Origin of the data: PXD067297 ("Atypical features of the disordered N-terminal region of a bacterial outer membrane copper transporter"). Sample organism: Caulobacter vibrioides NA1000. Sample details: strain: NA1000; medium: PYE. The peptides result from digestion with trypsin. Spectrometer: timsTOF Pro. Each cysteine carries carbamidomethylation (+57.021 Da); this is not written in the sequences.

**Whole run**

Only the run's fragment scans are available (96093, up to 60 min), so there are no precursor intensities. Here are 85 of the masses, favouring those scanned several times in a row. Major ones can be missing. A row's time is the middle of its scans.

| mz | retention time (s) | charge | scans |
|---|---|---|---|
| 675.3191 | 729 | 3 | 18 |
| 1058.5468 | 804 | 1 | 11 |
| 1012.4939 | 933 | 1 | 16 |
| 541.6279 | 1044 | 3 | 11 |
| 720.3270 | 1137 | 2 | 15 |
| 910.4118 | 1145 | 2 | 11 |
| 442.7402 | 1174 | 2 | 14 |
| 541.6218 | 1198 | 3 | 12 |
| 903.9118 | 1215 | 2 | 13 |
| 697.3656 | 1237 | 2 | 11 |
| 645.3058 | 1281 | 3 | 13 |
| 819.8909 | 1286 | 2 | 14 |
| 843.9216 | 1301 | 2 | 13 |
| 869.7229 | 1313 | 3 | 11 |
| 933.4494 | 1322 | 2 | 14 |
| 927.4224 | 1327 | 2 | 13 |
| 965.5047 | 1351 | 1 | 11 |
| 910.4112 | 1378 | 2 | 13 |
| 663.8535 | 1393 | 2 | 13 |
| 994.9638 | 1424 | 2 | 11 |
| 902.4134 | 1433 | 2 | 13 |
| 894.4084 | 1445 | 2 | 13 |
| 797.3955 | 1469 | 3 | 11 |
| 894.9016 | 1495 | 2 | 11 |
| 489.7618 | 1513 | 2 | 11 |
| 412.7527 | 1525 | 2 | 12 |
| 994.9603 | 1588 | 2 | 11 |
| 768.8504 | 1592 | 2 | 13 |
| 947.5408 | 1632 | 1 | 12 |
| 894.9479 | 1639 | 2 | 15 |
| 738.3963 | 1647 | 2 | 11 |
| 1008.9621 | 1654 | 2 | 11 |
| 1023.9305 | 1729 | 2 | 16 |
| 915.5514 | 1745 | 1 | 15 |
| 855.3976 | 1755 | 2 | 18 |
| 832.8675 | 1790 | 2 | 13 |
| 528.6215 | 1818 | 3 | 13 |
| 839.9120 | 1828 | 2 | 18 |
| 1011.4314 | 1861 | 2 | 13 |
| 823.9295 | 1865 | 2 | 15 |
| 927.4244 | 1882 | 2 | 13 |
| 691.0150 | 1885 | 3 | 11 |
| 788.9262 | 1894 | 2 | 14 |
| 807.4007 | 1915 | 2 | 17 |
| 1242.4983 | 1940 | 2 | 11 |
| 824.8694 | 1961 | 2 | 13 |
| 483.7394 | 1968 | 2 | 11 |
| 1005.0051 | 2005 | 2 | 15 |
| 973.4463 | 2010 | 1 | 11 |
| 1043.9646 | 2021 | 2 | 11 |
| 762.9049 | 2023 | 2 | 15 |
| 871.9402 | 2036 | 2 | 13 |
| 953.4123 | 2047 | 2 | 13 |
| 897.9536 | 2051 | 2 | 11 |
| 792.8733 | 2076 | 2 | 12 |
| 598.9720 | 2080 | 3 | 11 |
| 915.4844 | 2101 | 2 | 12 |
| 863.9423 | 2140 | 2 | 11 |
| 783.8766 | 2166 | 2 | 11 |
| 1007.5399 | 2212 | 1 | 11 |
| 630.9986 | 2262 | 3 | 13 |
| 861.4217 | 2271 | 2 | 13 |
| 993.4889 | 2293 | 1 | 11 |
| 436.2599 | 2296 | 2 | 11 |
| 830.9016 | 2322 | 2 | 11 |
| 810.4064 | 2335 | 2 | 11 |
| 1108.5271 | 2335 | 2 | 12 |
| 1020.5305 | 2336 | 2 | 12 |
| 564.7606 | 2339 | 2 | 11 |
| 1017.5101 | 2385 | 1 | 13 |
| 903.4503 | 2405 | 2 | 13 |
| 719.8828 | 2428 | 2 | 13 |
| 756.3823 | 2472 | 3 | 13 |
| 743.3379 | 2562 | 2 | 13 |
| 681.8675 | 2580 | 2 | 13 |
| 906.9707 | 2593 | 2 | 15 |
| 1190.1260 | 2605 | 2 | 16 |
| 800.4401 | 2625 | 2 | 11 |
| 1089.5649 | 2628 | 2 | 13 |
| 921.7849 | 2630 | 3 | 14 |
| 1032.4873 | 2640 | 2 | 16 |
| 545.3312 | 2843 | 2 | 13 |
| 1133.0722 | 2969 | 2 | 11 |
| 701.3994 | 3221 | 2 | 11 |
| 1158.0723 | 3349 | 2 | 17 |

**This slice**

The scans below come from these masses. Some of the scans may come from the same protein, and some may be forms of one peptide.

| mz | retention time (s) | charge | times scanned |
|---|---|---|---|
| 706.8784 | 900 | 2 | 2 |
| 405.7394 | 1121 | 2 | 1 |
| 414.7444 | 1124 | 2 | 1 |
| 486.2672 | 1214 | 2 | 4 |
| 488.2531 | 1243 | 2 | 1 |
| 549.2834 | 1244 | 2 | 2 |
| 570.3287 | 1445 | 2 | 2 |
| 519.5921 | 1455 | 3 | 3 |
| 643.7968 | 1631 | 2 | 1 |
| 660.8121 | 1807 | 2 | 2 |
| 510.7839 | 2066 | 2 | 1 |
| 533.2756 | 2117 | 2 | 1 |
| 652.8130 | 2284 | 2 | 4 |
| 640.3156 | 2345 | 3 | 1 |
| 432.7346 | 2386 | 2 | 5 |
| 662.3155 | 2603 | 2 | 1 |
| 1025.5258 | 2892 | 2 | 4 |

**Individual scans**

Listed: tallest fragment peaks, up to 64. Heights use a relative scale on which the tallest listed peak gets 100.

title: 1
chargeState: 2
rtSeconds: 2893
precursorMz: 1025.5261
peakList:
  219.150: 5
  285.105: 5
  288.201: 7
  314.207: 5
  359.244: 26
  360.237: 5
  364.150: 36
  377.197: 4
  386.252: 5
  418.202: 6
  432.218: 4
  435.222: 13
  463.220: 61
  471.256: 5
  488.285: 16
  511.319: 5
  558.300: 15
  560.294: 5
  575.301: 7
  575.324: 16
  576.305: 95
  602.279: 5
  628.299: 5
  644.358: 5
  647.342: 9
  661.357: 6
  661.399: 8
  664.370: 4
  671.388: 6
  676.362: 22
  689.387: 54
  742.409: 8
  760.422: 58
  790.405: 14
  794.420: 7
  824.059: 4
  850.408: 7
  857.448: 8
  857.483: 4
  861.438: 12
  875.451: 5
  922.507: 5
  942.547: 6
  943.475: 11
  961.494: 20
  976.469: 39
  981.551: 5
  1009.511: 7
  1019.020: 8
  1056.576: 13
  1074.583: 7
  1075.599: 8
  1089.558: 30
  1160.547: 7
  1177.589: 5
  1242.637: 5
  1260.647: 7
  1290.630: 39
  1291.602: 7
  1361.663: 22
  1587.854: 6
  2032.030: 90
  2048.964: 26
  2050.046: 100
Top candidate: SEFVILANSLDANTSEAIR - 0.99
From: Conserved hypothetical membrane protein (CCNA_01724, A0A0H3C8N5)
Ions assigned: y2 288.201, y3 359.244, b3 364.150, a4 435.222, b4 463.220, y4-NH3 471.256, y4 488.285, b5-H2O 558.300, y5 575.324, b5 576.305, y6 676.362, b6 689.387, b7-H2O 742.409, b7 760.422, y7 790.405, y15++ 794.420, b8-NH3 857.448, y8 861.438, b9-H2O 943.475, b9 961.494, y9 976.469, b10-H2O 1056.576, b10 1074.583, y10 1089.558, b12-H2O 1242.637, b12 1260.647, y12 1290.630, y13 1361.663, y15 1587.854, parent 2050.046

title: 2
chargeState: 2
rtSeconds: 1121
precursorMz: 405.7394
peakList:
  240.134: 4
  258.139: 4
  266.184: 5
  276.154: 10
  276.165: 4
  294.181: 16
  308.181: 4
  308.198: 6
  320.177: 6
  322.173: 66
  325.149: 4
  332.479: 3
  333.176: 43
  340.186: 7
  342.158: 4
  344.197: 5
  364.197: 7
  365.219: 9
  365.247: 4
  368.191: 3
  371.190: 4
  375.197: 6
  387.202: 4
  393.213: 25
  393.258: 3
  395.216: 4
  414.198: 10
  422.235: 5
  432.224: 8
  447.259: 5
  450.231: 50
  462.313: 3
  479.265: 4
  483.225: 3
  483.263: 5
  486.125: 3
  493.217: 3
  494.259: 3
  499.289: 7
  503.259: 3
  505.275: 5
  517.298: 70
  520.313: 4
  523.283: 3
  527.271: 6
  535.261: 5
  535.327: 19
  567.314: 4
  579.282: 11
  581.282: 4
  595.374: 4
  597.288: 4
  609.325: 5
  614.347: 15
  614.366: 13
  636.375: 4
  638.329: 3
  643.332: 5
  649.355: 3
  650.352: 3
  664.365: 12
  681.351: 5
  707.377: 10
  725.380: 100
Top candidate: LT[Dehydrated]PLAGEK - 0.85
From: Conserved hypothetical membrane protein (CCNA_01724, A0A0H3C8N5)
Ions assigned: a3 266.184, y2 276.154, b3-H2O 276.165, b3 294.181, y3 333.176, y7-H2O++ 340.186, internal T[Dehydrated]PLA 365.219, internal LAGE 371.190, y5-H2O 499.289, y5 517.298, b6 535.327, y6 614.347, a7 636.375, b7 664.365

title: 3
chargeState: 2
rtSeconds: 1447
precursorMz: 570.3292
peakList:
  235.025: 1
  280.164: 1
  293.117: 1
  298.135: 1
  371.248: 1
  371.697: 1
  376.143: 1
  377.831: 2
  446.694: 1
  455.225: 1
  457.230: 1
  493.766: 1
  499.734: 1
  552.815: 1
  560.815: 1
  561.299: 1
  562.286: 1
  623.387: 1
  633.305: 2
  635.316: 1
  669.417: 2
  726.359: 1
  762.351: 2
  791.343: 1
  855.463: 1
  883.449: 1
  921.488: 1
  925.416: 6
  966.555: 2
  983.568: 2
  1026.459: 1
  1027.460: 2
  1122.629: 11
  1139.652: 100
Top candidate: RLEGLVPAER - 0.60
From: NlpC/P60 family protein (CCNA_03031, A0A0H3CC60), if the peptide is right
Ions assigned: y4-NH3 455.225, y9 983.568, parent 1139.652

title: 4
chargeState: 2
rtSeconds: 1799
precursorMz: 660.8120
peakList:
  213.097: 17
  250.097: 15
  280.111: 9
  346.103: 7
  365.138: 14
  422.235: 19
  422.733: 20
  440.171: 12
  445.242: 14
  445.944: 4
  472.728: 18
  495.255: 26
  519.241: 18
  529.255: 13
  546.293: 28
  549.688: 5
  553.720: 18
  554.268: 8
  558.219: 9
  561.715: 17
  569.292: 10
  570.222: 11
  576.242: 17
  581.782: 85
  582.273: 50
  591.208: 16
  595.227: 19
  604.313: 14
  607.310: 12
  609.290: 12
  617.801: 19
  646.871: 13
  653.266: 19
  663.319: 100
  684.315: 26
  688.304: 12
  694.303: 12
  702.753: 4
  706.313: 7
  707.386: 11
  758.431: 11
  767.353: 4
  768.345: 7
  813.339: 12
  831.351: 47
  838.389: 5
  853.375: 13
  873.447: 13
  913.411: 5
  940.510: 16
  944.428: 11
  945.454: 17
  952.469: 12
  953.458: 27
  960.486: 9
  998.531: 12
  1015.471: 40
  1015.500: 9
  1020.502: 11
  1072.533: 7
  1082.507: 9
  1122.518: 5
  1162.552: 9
Top candidate: SAFALM[Oxidation]DTASYK - 0.99
From: Conserved hypothetical membrane protein (CCNA_01724, A0A0H3C8N5)
Ions assigned: y8++ 472.728, y5 569.292, y10++ 581.782, y6 684.315, y7-CH4SO 767.353, y7-H2O 813.339, y7 831.351, b8 853.375, y8 944.428, y9 1015.471, y10 1162.552

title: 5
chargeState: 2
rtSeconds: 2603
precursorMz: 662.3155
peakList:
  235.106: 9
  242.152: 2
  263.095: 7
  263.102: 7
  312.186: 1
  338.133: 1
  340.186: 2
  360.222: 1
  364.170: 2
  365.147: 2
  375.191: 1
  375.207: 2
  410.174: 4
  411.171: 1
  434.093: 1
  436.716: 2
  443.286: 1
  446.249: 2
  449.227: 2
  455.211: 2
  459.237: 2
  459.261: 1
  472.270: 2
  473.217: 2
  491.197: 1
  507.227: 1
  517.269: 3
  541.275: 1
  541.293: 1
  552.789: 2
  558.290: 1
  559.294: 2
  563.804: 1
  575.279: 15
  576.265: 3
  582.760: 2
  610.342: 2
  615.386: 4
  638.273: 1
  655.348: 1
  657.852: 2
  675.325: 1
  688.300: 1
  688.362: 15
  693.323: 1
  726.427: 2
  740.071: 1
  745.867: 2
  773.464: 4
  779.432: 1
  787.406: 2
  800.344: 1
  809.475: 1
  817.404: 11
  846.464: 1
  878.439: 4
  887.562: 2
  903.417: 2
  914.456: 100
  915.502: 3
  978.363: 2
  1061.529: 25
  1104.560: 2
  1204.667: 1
Top candidate: DFFPEIAEAER - 0.99
From: NlpC/P60 family protein (CCNA_03031, A0A0H3CC60)
Ions assigned: a2 235.106, b2 263.102, internal PEI 340.186, b3 410.174, b4 507.227, y5 575.279, y6 688.362, y7 817.404, y8 914.456, y9 1061.529

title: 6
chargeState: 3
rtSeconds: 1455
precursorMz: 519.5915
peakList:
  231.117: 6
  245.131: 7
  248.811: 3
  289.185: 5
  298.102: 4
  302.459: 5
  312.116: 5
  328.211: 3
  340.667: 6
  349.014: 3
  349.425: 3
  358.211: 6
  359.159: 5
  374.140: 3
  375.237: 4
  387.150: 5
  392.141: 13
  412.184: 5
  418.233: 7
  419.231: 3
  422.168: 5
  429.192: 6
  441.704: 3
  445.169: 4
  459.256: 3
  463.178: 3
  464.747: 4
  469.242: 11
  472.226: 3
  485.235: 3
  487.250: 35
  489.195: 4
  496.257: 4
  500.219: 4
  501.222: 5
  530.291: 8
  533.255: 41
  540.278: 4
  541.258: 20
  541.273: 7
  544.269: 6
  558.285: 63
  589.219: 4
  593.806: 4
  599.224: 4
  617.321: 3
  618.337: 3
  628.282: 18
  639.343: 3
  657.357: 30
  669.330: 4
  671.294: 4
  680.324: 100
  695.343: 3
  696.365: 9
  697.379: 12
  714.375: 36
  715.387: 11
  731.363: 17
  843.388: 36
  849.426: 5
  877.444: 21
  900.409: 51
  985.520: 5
Top candidate: KTQEAVGYFDEAAK - 0.99
From: Conserved hypothetical membrane protein (CCNA_01724, A0A0H3C8N5)
Ions assigned: y3 289.185, y6++ 340.667, b3 358.211, internal TQE 359.159, internal DEAA 387.150, y4 418.233, y8-H2O++ 441.704, a4 459.256, b4-H2O 469.242, b4 487.250, a5 530.291, y5 533.255, b5-H2O 540.278, b5-NH3 541.258, b5 558.285, b6-H2O 639.343, b6 657.357, y6 680.324, b7-H2O 696.365, b7 714.375, y7 843.388, b8 877.444, y8 900.409

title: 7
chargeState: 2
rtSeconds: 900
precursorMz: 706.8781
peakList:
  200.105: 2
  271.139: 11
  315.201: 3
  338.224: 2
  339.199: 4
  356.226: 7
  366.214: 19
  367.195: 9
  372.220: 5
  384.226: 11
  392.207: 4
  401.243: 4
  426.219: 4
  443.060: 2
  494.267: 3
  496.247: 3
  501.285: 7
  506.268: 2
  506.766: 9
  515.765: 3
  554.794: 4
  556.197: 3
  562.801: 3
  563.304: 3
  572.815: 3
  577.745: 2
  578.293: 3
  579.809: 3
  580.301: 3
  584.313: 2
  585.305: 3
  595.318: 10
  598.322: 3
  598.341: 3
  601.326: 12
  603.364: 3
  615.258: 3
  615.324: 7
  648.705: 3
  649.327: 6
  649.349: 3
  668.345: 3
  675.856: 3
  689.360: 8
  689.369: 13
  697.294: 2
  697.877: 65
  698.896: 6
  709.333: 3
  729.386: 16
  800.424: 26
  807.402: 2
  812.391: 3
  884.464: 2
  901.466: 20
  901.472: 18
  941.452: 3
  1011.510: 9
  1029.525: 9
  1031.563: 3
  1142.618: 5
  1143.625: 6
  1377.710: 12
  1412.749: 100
Top candidate: QAALQTAQTQGPAK - 0.99
From: Conserved hypothetical membrane protein (CCNA_01724, A0A0H3C8N5)
Ions assigned: b2 200.105, b3 271.139, y3 315.201, a4 356.226, b4-H2O 366.214, b4-NH3 367.195, y4 372.220, b4 384.226, y8-NH3++ 392.207, b5-H2O 494.267, y10-H2O++ 506.268, y10-NH3++ 506.766, y11-H2O++ 562.801, y11-NH3++ 563.304, y6-NH3 584.313, b6-H2O 595.318, y12-H2O++ 598.322, y6 601.326, parent-H2O++ 697.877, y7 729.386, y8 800.424, y9-NH3 884.464, y9 901.472, y10-H2O 1011.510, y10 1029.525, y11 1142.618, y11 M+1 1143.625, parent 1412.749

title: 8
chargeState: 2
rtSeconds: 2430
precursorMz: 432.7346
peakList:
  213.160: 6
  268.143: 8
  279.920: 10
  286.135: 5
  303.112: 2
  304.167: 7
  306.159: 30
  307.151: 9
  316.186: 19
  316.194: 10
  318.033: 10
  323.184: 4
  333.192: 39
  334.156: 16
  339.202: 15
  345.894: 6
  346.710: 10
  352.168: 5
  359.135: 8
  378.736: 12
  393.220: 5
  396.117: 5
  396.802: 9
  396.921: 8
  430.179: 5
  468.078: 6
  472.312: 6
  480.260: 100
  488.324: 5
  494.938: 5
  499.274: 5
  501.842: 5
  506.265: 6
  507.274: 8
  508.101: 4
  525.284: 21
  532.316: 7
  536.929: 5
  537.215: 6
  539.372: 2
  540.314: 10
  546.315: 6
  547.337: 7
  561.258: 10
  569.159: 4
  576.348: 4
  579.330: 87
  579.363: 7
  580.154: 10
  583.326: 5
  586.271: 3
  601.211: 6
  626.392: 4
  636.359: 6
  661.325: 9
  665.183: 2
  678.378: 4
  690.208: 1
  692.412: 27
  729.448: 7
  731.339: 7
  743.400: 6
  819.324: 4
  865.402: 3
Top candidate: GDLVFWK - 0.95
From: NlpC/P60 family protein (CCNA_03031, A0A0H3CC60)
Ions assigned: y2 333.192, y5++ 346.710, y3 480.260, y4 579.330, y5 692.412

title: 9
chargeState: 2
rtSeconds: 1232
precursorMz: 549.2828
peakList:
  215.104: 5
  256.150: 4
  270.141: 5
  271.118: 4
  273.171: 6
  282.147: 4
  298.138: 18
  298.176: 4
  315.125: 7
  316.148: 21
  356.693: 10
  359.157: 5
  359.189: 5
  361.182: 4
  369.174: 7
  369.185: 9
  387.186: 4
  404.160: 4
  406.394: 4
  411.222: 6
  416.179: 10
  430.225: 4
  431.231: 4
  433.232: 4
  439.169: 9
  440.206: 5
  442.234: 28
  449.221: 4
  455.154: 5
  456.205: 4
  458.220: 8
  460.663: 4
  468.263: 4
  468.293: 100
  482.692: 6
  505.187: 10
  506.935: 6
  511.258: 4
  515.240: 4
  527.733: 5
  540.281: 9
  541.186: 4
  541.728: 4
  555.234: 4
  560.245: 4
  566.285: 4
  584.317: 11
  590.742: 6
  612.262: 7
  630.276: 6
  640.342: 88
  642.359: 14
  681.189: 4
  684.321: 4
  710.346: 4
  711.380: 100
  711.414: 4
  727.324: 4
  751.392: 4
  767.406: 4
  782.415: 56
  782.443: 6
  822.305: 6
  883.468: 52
Top candidate: DVTAAGDPVPR - 0.99
From: Porin (CCNA_02982, A0A0H3CBY4)
Ions assigned: b2 215.104, b3-H2O 298.138, b3 316.148, a4 359.189, b4-H2O 369.174, b4 387.186, y9-H2O++ 433.232, b5-H2O 440.206, y9++ 442.234, b5 458.220, y4 468.293, b6 515.240, parent-H2O++ 540.281, y5-NH3 566.285, b7-H2O 612.262, b7 630.276, y6 640.342, y7 711.380, b8 727.324, y8 782.415, y9 883.468

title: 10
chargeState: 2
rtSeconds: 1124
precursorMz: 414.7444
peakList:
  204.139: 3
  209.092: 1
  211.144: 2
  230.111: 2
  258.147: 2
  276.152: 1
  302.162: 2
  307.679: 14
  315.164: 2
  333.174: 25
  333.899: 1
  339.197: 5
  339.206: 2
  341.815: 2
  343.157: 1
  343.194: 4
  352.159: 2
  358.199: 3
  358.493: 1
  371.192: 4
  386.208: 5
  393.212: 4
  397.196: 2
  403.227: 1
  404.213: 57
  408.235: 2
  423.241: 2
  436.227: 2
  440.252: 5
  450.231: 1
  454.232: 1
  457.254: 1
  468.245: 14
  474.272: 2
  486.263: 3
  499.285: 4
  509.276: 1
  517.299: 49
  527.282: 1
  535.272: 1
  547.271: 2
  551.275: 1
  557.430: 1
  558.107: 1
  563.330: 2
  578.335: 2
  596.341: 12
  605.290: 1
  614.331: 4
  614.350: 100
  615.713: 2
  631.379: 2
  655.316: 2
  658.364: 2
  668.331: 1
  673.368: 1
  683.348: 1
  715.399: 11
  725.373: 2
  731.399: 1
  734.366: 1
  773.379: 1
Against scan 2, this peptide measures about 18.01 Da heavier. Shared peaks include that scan's y2, y3, y5 and y6.
Top candidate: LTPLAGEK - 0.99
From: Conserved hypothetical membrane protein (CCNA_01724, A0A0H3C8N5)
Ions assigned: internal PL 211.144, y2-H2O 258.147, y2 276.152, y6++ 307.679, y3-H2O 315.164, y3 333.174, y7++ 358.199, internal LAGE 371.192, y4-H2O 386.208, y4 404.213, internal PLAGE 468.245, y5-H2O 499.285, y5 517.299, y6-H2O 596.341, y6 614.350, y7 715.399

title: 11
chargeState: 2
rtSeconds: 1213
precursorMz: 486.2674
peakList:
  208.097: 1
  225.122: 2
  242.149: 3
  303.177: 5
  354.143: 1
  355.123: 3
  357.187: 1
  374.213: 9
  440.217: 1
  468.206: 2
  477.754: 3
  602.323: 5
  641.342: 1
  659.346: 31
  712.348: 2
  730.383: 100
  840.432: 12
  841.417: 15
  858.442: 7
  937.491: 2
Top candidate: LQAGDLAGAR - 0.99
From: Conserved hypothetical membrane protein (CCNA_01724, A0A0H3C8N5)
Ions assigned: b2-NH3 225.122, b2 242.149, y3 303.177, y4-NH3 357.187, y4 374.213, b5-NH3 468.206, parent-NH3++ 477.754, y6 602.323, y7-H2O 641.342, y7 659.346, y8 730.383, y9-H2O 840.432, y9-NH3 841.417, y9 858.442

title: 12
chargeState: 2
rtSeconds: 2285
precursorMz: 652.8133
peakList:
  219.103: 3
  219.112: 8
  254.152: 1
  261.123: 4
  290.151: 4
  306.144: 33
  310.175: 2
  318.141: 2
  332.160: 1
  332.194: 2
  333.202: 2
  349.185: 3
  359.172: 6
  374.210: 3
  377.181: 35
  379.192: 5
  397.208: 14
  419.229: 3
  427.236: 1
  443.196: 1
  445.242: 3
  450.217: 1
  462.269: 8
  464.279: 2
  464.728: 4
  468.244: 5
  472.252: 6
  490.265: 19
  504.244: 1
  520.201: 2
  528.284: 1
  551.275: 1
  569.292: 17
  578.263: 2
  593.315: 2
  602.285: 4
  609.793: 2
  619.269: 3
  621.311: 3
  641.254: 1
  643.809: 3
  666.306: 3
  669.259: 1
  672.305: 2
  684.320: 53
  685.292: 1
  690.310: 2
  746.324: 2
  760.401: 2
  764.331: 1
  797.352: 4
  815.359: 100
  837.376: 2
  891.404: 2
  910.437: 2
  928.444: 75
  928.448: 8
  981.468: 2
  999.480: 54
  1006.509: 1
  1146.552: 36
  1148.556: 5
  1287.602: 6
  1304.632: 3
Relative to scan 4, the neutral mass is about 16.00 Da lighter. Recurring here: scan 4's y5 and y6. Shifted by that mass, divided by the ion's charge: scan 4's b8 to 837.376, y7 to 815.359, y8 to 928.444, y8++ to 464.728, y9 to 999.480.
Top candidate: SAFALMDTASYK - 0.99
From: Conserved hypothetical membrane protein (CCNA_01724, A0A0H3C8N5)
Ions assigned: internal AF 219.112, internal AFA 290.151, b3 306.144, y2 310.175, internal FAL 332.194, a4 349.185, b4-H2O 359.172, b4 377.181, y3 397.208, a5 462.269, y8++ 464.728, y4 468.244, b5-H2O 472.252, b5 490.265, y5 569.292, b6 621.311, parent-H2O++ 643.809, y6-H2O 666.306, y6 684.320, y7-H2O 797.352, y7 815.359, b8 837.376, y8-H2O 910.437, y8 928.444, y9-H2O 981.468, y9 999.480, y10 1146.552

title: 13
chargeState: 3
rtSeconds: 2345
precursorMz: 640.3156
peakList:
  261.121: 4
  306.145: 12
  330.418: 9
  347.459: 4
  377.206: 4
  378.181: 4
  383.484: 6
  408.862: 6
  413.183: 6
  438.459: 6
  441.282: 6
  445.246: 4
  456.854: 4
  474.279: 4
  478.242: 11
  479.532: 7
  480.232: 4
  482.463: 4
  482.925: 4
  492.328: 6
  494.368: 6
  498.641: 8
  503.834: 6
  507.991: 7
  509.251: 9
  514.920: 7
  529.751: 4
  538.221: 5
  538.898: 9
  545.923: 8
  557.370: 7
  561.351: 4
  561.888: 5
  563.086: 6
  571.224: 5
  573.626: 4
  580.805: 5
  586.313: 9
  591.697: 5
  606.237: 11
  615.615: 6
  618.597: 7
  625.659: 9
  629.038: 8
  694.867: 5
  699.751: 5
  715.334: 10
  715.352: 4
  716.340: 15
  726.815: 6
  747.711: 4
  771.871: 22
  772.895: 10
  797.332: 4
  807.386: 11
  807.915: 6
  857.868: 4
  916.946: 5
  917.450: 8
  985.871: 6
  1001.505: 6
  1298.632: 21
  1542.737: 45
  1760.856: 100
Compared with scan 12, the neutral mass is about 614.31 Da heavier. Shared peaks include scan 12's b3. Shifted by that mass, divided by the ion's charge: scan 12's y6 to 1298.632 (y11 here), y8 to 1542.737 (y13 here), y8++ to 771.871 (y13++ here), y10 to 1760.856 (y15 here).
Top candidate: SAFALMDTASYKDIETR - 0.90
From: Conserved hypothetical membrane protein (CCNA_01724, A0A0H3C8N5)
Ions assigned: b3 306.145, y12++ 715.334, y13++ 771.871, y14++ 807.386, y11 1298.632, y13 1542.737, y15 1760.856

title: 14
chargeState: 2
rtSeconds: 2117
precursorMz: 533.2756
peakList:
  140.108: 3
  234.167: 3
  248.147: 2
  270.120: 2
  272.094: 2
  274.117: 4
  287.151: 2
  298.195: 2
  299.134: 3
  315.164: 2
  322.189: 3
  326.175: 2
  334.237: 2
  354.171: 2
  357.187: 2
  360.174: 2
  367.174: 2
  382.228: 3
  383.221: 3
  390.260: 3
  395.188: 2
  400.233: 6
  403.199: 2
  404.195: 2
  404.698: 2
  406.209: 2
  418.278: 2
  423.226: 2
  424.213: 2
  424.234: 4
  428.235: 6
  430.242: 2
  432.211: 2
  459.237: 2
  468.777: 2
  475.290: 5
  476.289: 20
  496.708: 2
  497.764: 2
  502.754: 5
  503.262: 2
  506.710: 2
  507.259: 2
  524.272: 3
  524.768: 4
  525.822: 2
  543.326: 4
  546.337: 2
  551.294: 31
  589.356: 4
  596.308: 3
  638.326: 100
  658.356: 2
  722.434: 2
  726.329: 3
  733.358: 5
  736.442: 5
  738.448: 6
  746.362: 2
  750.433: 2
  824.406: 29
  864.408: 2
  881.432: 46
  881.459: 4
Top candidate: ALGWSGATFR - 0.99
From: Porin (CCNA_02982, A0A0H3CBY4)
Ions assigned: y2 322.189, y7-NH3++ 404.195, y3-NH3 406.209, b4 428.235, y8-H2O++ 432.211, y9++ 497.764, parent-H2O++ 524.272, parent-NH3++ 524.768, y5 551.294, y6 638.326, y7 824.406, y8-NH3 864.408, y8 881.432

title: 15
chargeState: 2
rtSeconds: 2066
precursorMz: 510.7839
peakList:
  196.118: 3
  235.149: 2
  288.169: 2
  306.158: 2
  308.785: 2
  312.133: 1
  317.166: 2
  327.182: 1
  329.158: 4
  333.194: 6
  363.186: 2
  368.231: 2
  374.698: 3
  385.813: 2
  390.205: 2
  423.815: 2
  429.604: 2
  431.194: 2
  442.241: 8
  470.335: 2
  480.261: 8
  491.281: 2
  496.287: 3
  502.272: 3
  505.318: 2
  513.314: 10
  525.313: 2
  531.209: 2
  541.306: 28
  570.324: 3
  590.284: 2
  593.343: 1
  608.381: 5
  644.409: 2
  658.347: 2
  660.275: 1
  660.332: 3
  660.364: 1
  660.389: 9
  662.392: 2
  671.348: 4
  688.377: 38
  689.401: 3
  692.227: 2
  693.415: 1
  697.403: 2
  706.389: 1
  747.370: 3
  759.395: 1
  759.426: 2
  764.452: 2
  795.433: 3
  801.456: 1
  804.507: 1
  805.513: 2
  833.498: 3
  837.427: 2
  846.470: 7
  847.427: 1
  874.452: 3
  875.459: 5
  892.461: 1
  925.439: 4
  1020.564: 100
Top candidate: RGDLVFWK - 0.99
From: NlpC/P60 family protein (CCNA_03031, A0A0H3CC60)
Ions assigned: b2-H2O 196.118, b3-NH3 312.133, b3 329.158, y2 333.194, b4 442.241, y3 480.261, parent-NH3++ 502.272, a5 513.314, b5 541.306, b6-NH3 671.348, b6 688.377, y7-NH3 847.427, b7 874.452, parent 1020.564

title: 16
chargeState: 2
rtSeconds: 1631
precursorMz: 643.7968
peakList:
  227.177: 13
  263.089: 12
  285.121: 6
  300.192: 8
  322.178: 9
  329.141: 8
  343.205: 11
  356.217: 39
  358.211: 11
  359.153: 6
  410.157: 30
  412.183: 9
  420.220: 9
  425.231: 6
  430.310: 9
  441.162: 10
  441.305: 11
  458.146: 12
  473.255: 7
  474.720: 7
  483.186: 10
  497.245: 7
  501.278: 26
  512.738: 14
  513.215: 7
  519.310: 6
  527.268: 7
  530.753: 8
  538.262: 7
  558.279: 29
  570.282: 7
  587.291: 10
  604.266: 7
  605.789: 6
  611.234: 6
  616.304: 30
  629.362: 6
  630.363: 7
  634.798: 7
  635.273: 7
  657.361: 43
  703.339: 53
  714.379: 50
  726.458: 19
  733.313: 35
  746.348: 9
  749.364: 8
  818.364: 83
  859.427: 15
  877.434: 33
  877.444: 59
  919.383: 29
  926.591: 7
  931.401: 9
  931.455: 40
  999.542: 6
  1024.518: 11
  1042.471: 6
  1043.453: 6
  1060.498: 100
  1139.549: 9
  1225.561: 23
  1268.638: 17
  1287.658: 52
Relative to scan 6, the neutral mass is about 270.17 Da lighter. The peaks in common include that scan's b3, b5, b6, b7 and b8. Shifted by that mass: that scan's y5 to 263.089 (y2 here), y6 to 410.157 (y3 here).
Top candidate: KTQEAVGYFDE - 0.99
From: Conserved hypothetical membrane protein (CCNA_01724, A0A0H3C8N5)
Ions assigned: y2 263.089, b3 358.211, y3 410.157, b5 558.279, b10++ 570.282, a6 629.362, parent-H2O++ 634.798, b6 657.361, b7 714.379, b8-H2O 859.427, b8 877.444, b9 1024.518, b10 1139.549

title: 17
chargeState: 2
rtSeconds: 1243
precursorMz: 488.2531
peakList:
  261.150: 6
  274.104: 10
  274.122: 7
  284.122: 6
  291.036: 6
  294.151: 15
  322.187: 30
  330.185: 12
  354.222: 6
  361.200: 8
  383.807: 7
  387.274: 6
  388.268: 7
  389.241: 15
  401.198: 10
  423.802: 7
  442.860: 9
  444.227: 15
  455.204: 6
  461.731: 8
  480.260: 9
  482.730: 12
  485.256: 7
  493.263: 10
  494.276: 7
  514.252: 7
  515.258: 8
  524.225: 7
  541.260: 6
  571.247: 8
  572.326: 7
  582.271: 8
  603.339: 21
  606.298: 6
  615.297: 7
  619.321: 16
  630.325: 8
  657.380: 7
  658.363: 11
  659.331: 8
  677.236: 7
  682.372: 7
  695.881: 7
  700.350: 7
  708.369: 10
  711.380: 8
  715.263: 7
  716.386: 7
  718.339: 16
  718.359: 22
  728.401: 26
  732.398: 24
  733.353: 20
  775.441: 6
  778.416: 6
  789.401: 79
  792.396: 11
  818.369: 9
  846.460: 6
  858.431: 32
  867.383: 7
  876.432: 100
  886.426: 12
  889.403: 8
Top candidate: VSADVDLEK - 0.99
From: Porin (CCNA_02982, A0A0H3CBY4)
Ions assigned: internal SAD 274.104, y3 389.241, y5 603.339, b7 700.350, y6 718.359, y7 789.401, y8-H2O 858.431, y8 876.432

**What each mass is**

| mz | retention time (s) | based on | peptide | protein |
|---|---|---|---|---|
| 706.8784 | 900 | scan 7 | QAALQTAQTQGPAK | Conserved hypothetical membrane protein (A0A0H3C8N5) |
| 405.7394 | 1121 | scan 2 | LT[Dehydrated]PLAGEK | Conserved hypothetical membrane protein (A0A0H3C8N5) |
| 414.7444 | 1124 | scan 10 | LTPLAGEK | Conserved hypothetical membrane protein (A0A0H3C8N5) |
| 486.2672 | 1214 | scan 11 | LQAGDLAGAR | Conserved hypothetical membrane protein (A0A0H3C8N5) |
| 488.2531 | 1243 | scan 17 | VSADVDLEK | Porin (A0A0H3CBY4) |
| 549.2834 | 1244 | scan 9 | DVTAAGDPVPR | Porin (A0A0H3CBY4) |
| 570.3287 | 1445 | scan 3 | RLEGLVPAER (uncertain) | NlpC/P60 family protein (A0A0H3CC60), if the peptide is right |
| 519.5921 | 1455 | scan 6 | KTQEAVGYFDEAAK | Conserved hypothetical membrane protein (A0A0H3C8N5) |
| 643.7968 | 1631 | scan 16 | KTQEAVGYFDE | Conserved hypothetical membrane protein (A0A0H3C8N5) |
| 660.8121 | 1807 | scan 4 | SAFALM[Oxidation]DTASYK | Conserved hypothetical membrane protein (A0A0H3C8N5) |
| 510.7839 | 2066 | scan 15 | RGDLVFWK | NlpC/P60 family protein (A0A0H3CC60) |
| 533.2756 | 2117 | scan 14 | ALGWSGATFR | Porin (A0A0H3CBY4) |
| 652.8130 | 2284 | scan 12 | SAFALMDTASYK | Conserved hypothetical membrane protein (A0A0H3C8N5) |
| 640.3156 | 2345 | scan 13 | SAFALMDTASYKDIETR | Conserved hypothetical membrane protein (A0A0H3C8N5) |
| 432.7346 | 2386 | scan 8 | GDLVFWK | NlpC/P60 family protein (A0A0H3CC60) |
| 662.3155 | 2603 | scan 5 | DFFPEIAEAER | NlpC/P60 family protein (A0A0H3CC60) |
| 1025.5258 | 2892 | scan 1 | SEFVILANSLDANTSEAIR | Conserved hypothetical membrane protein (A0A0H3C8N5) |

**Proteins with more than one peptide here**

- Scans 1, 2, 4, 6, 7, 10, 11, 12, 13 and 16: 8 peptides of Conserved hypothetical membrane protein (CCNA_01724, A0A0H3C8N5). These scans cover residues 61-74, 107-120, 135-159 and 175-203 of its 250 residues.
- Scans 5, 8 and 15: 3 peptides of NlpC/P60 family protein (CCNA_03031, A0A0H3CC60). These scans cover residues 212-222 and 224-231 of its 279 residues. Scan 3 may belong here too.
- Scans 9, 14 and 17: 3 peptides of Porin (CCNA_02982, A0A0H3CBY4). These scans cover residues 61-79 and 245-255 of its 390 residues.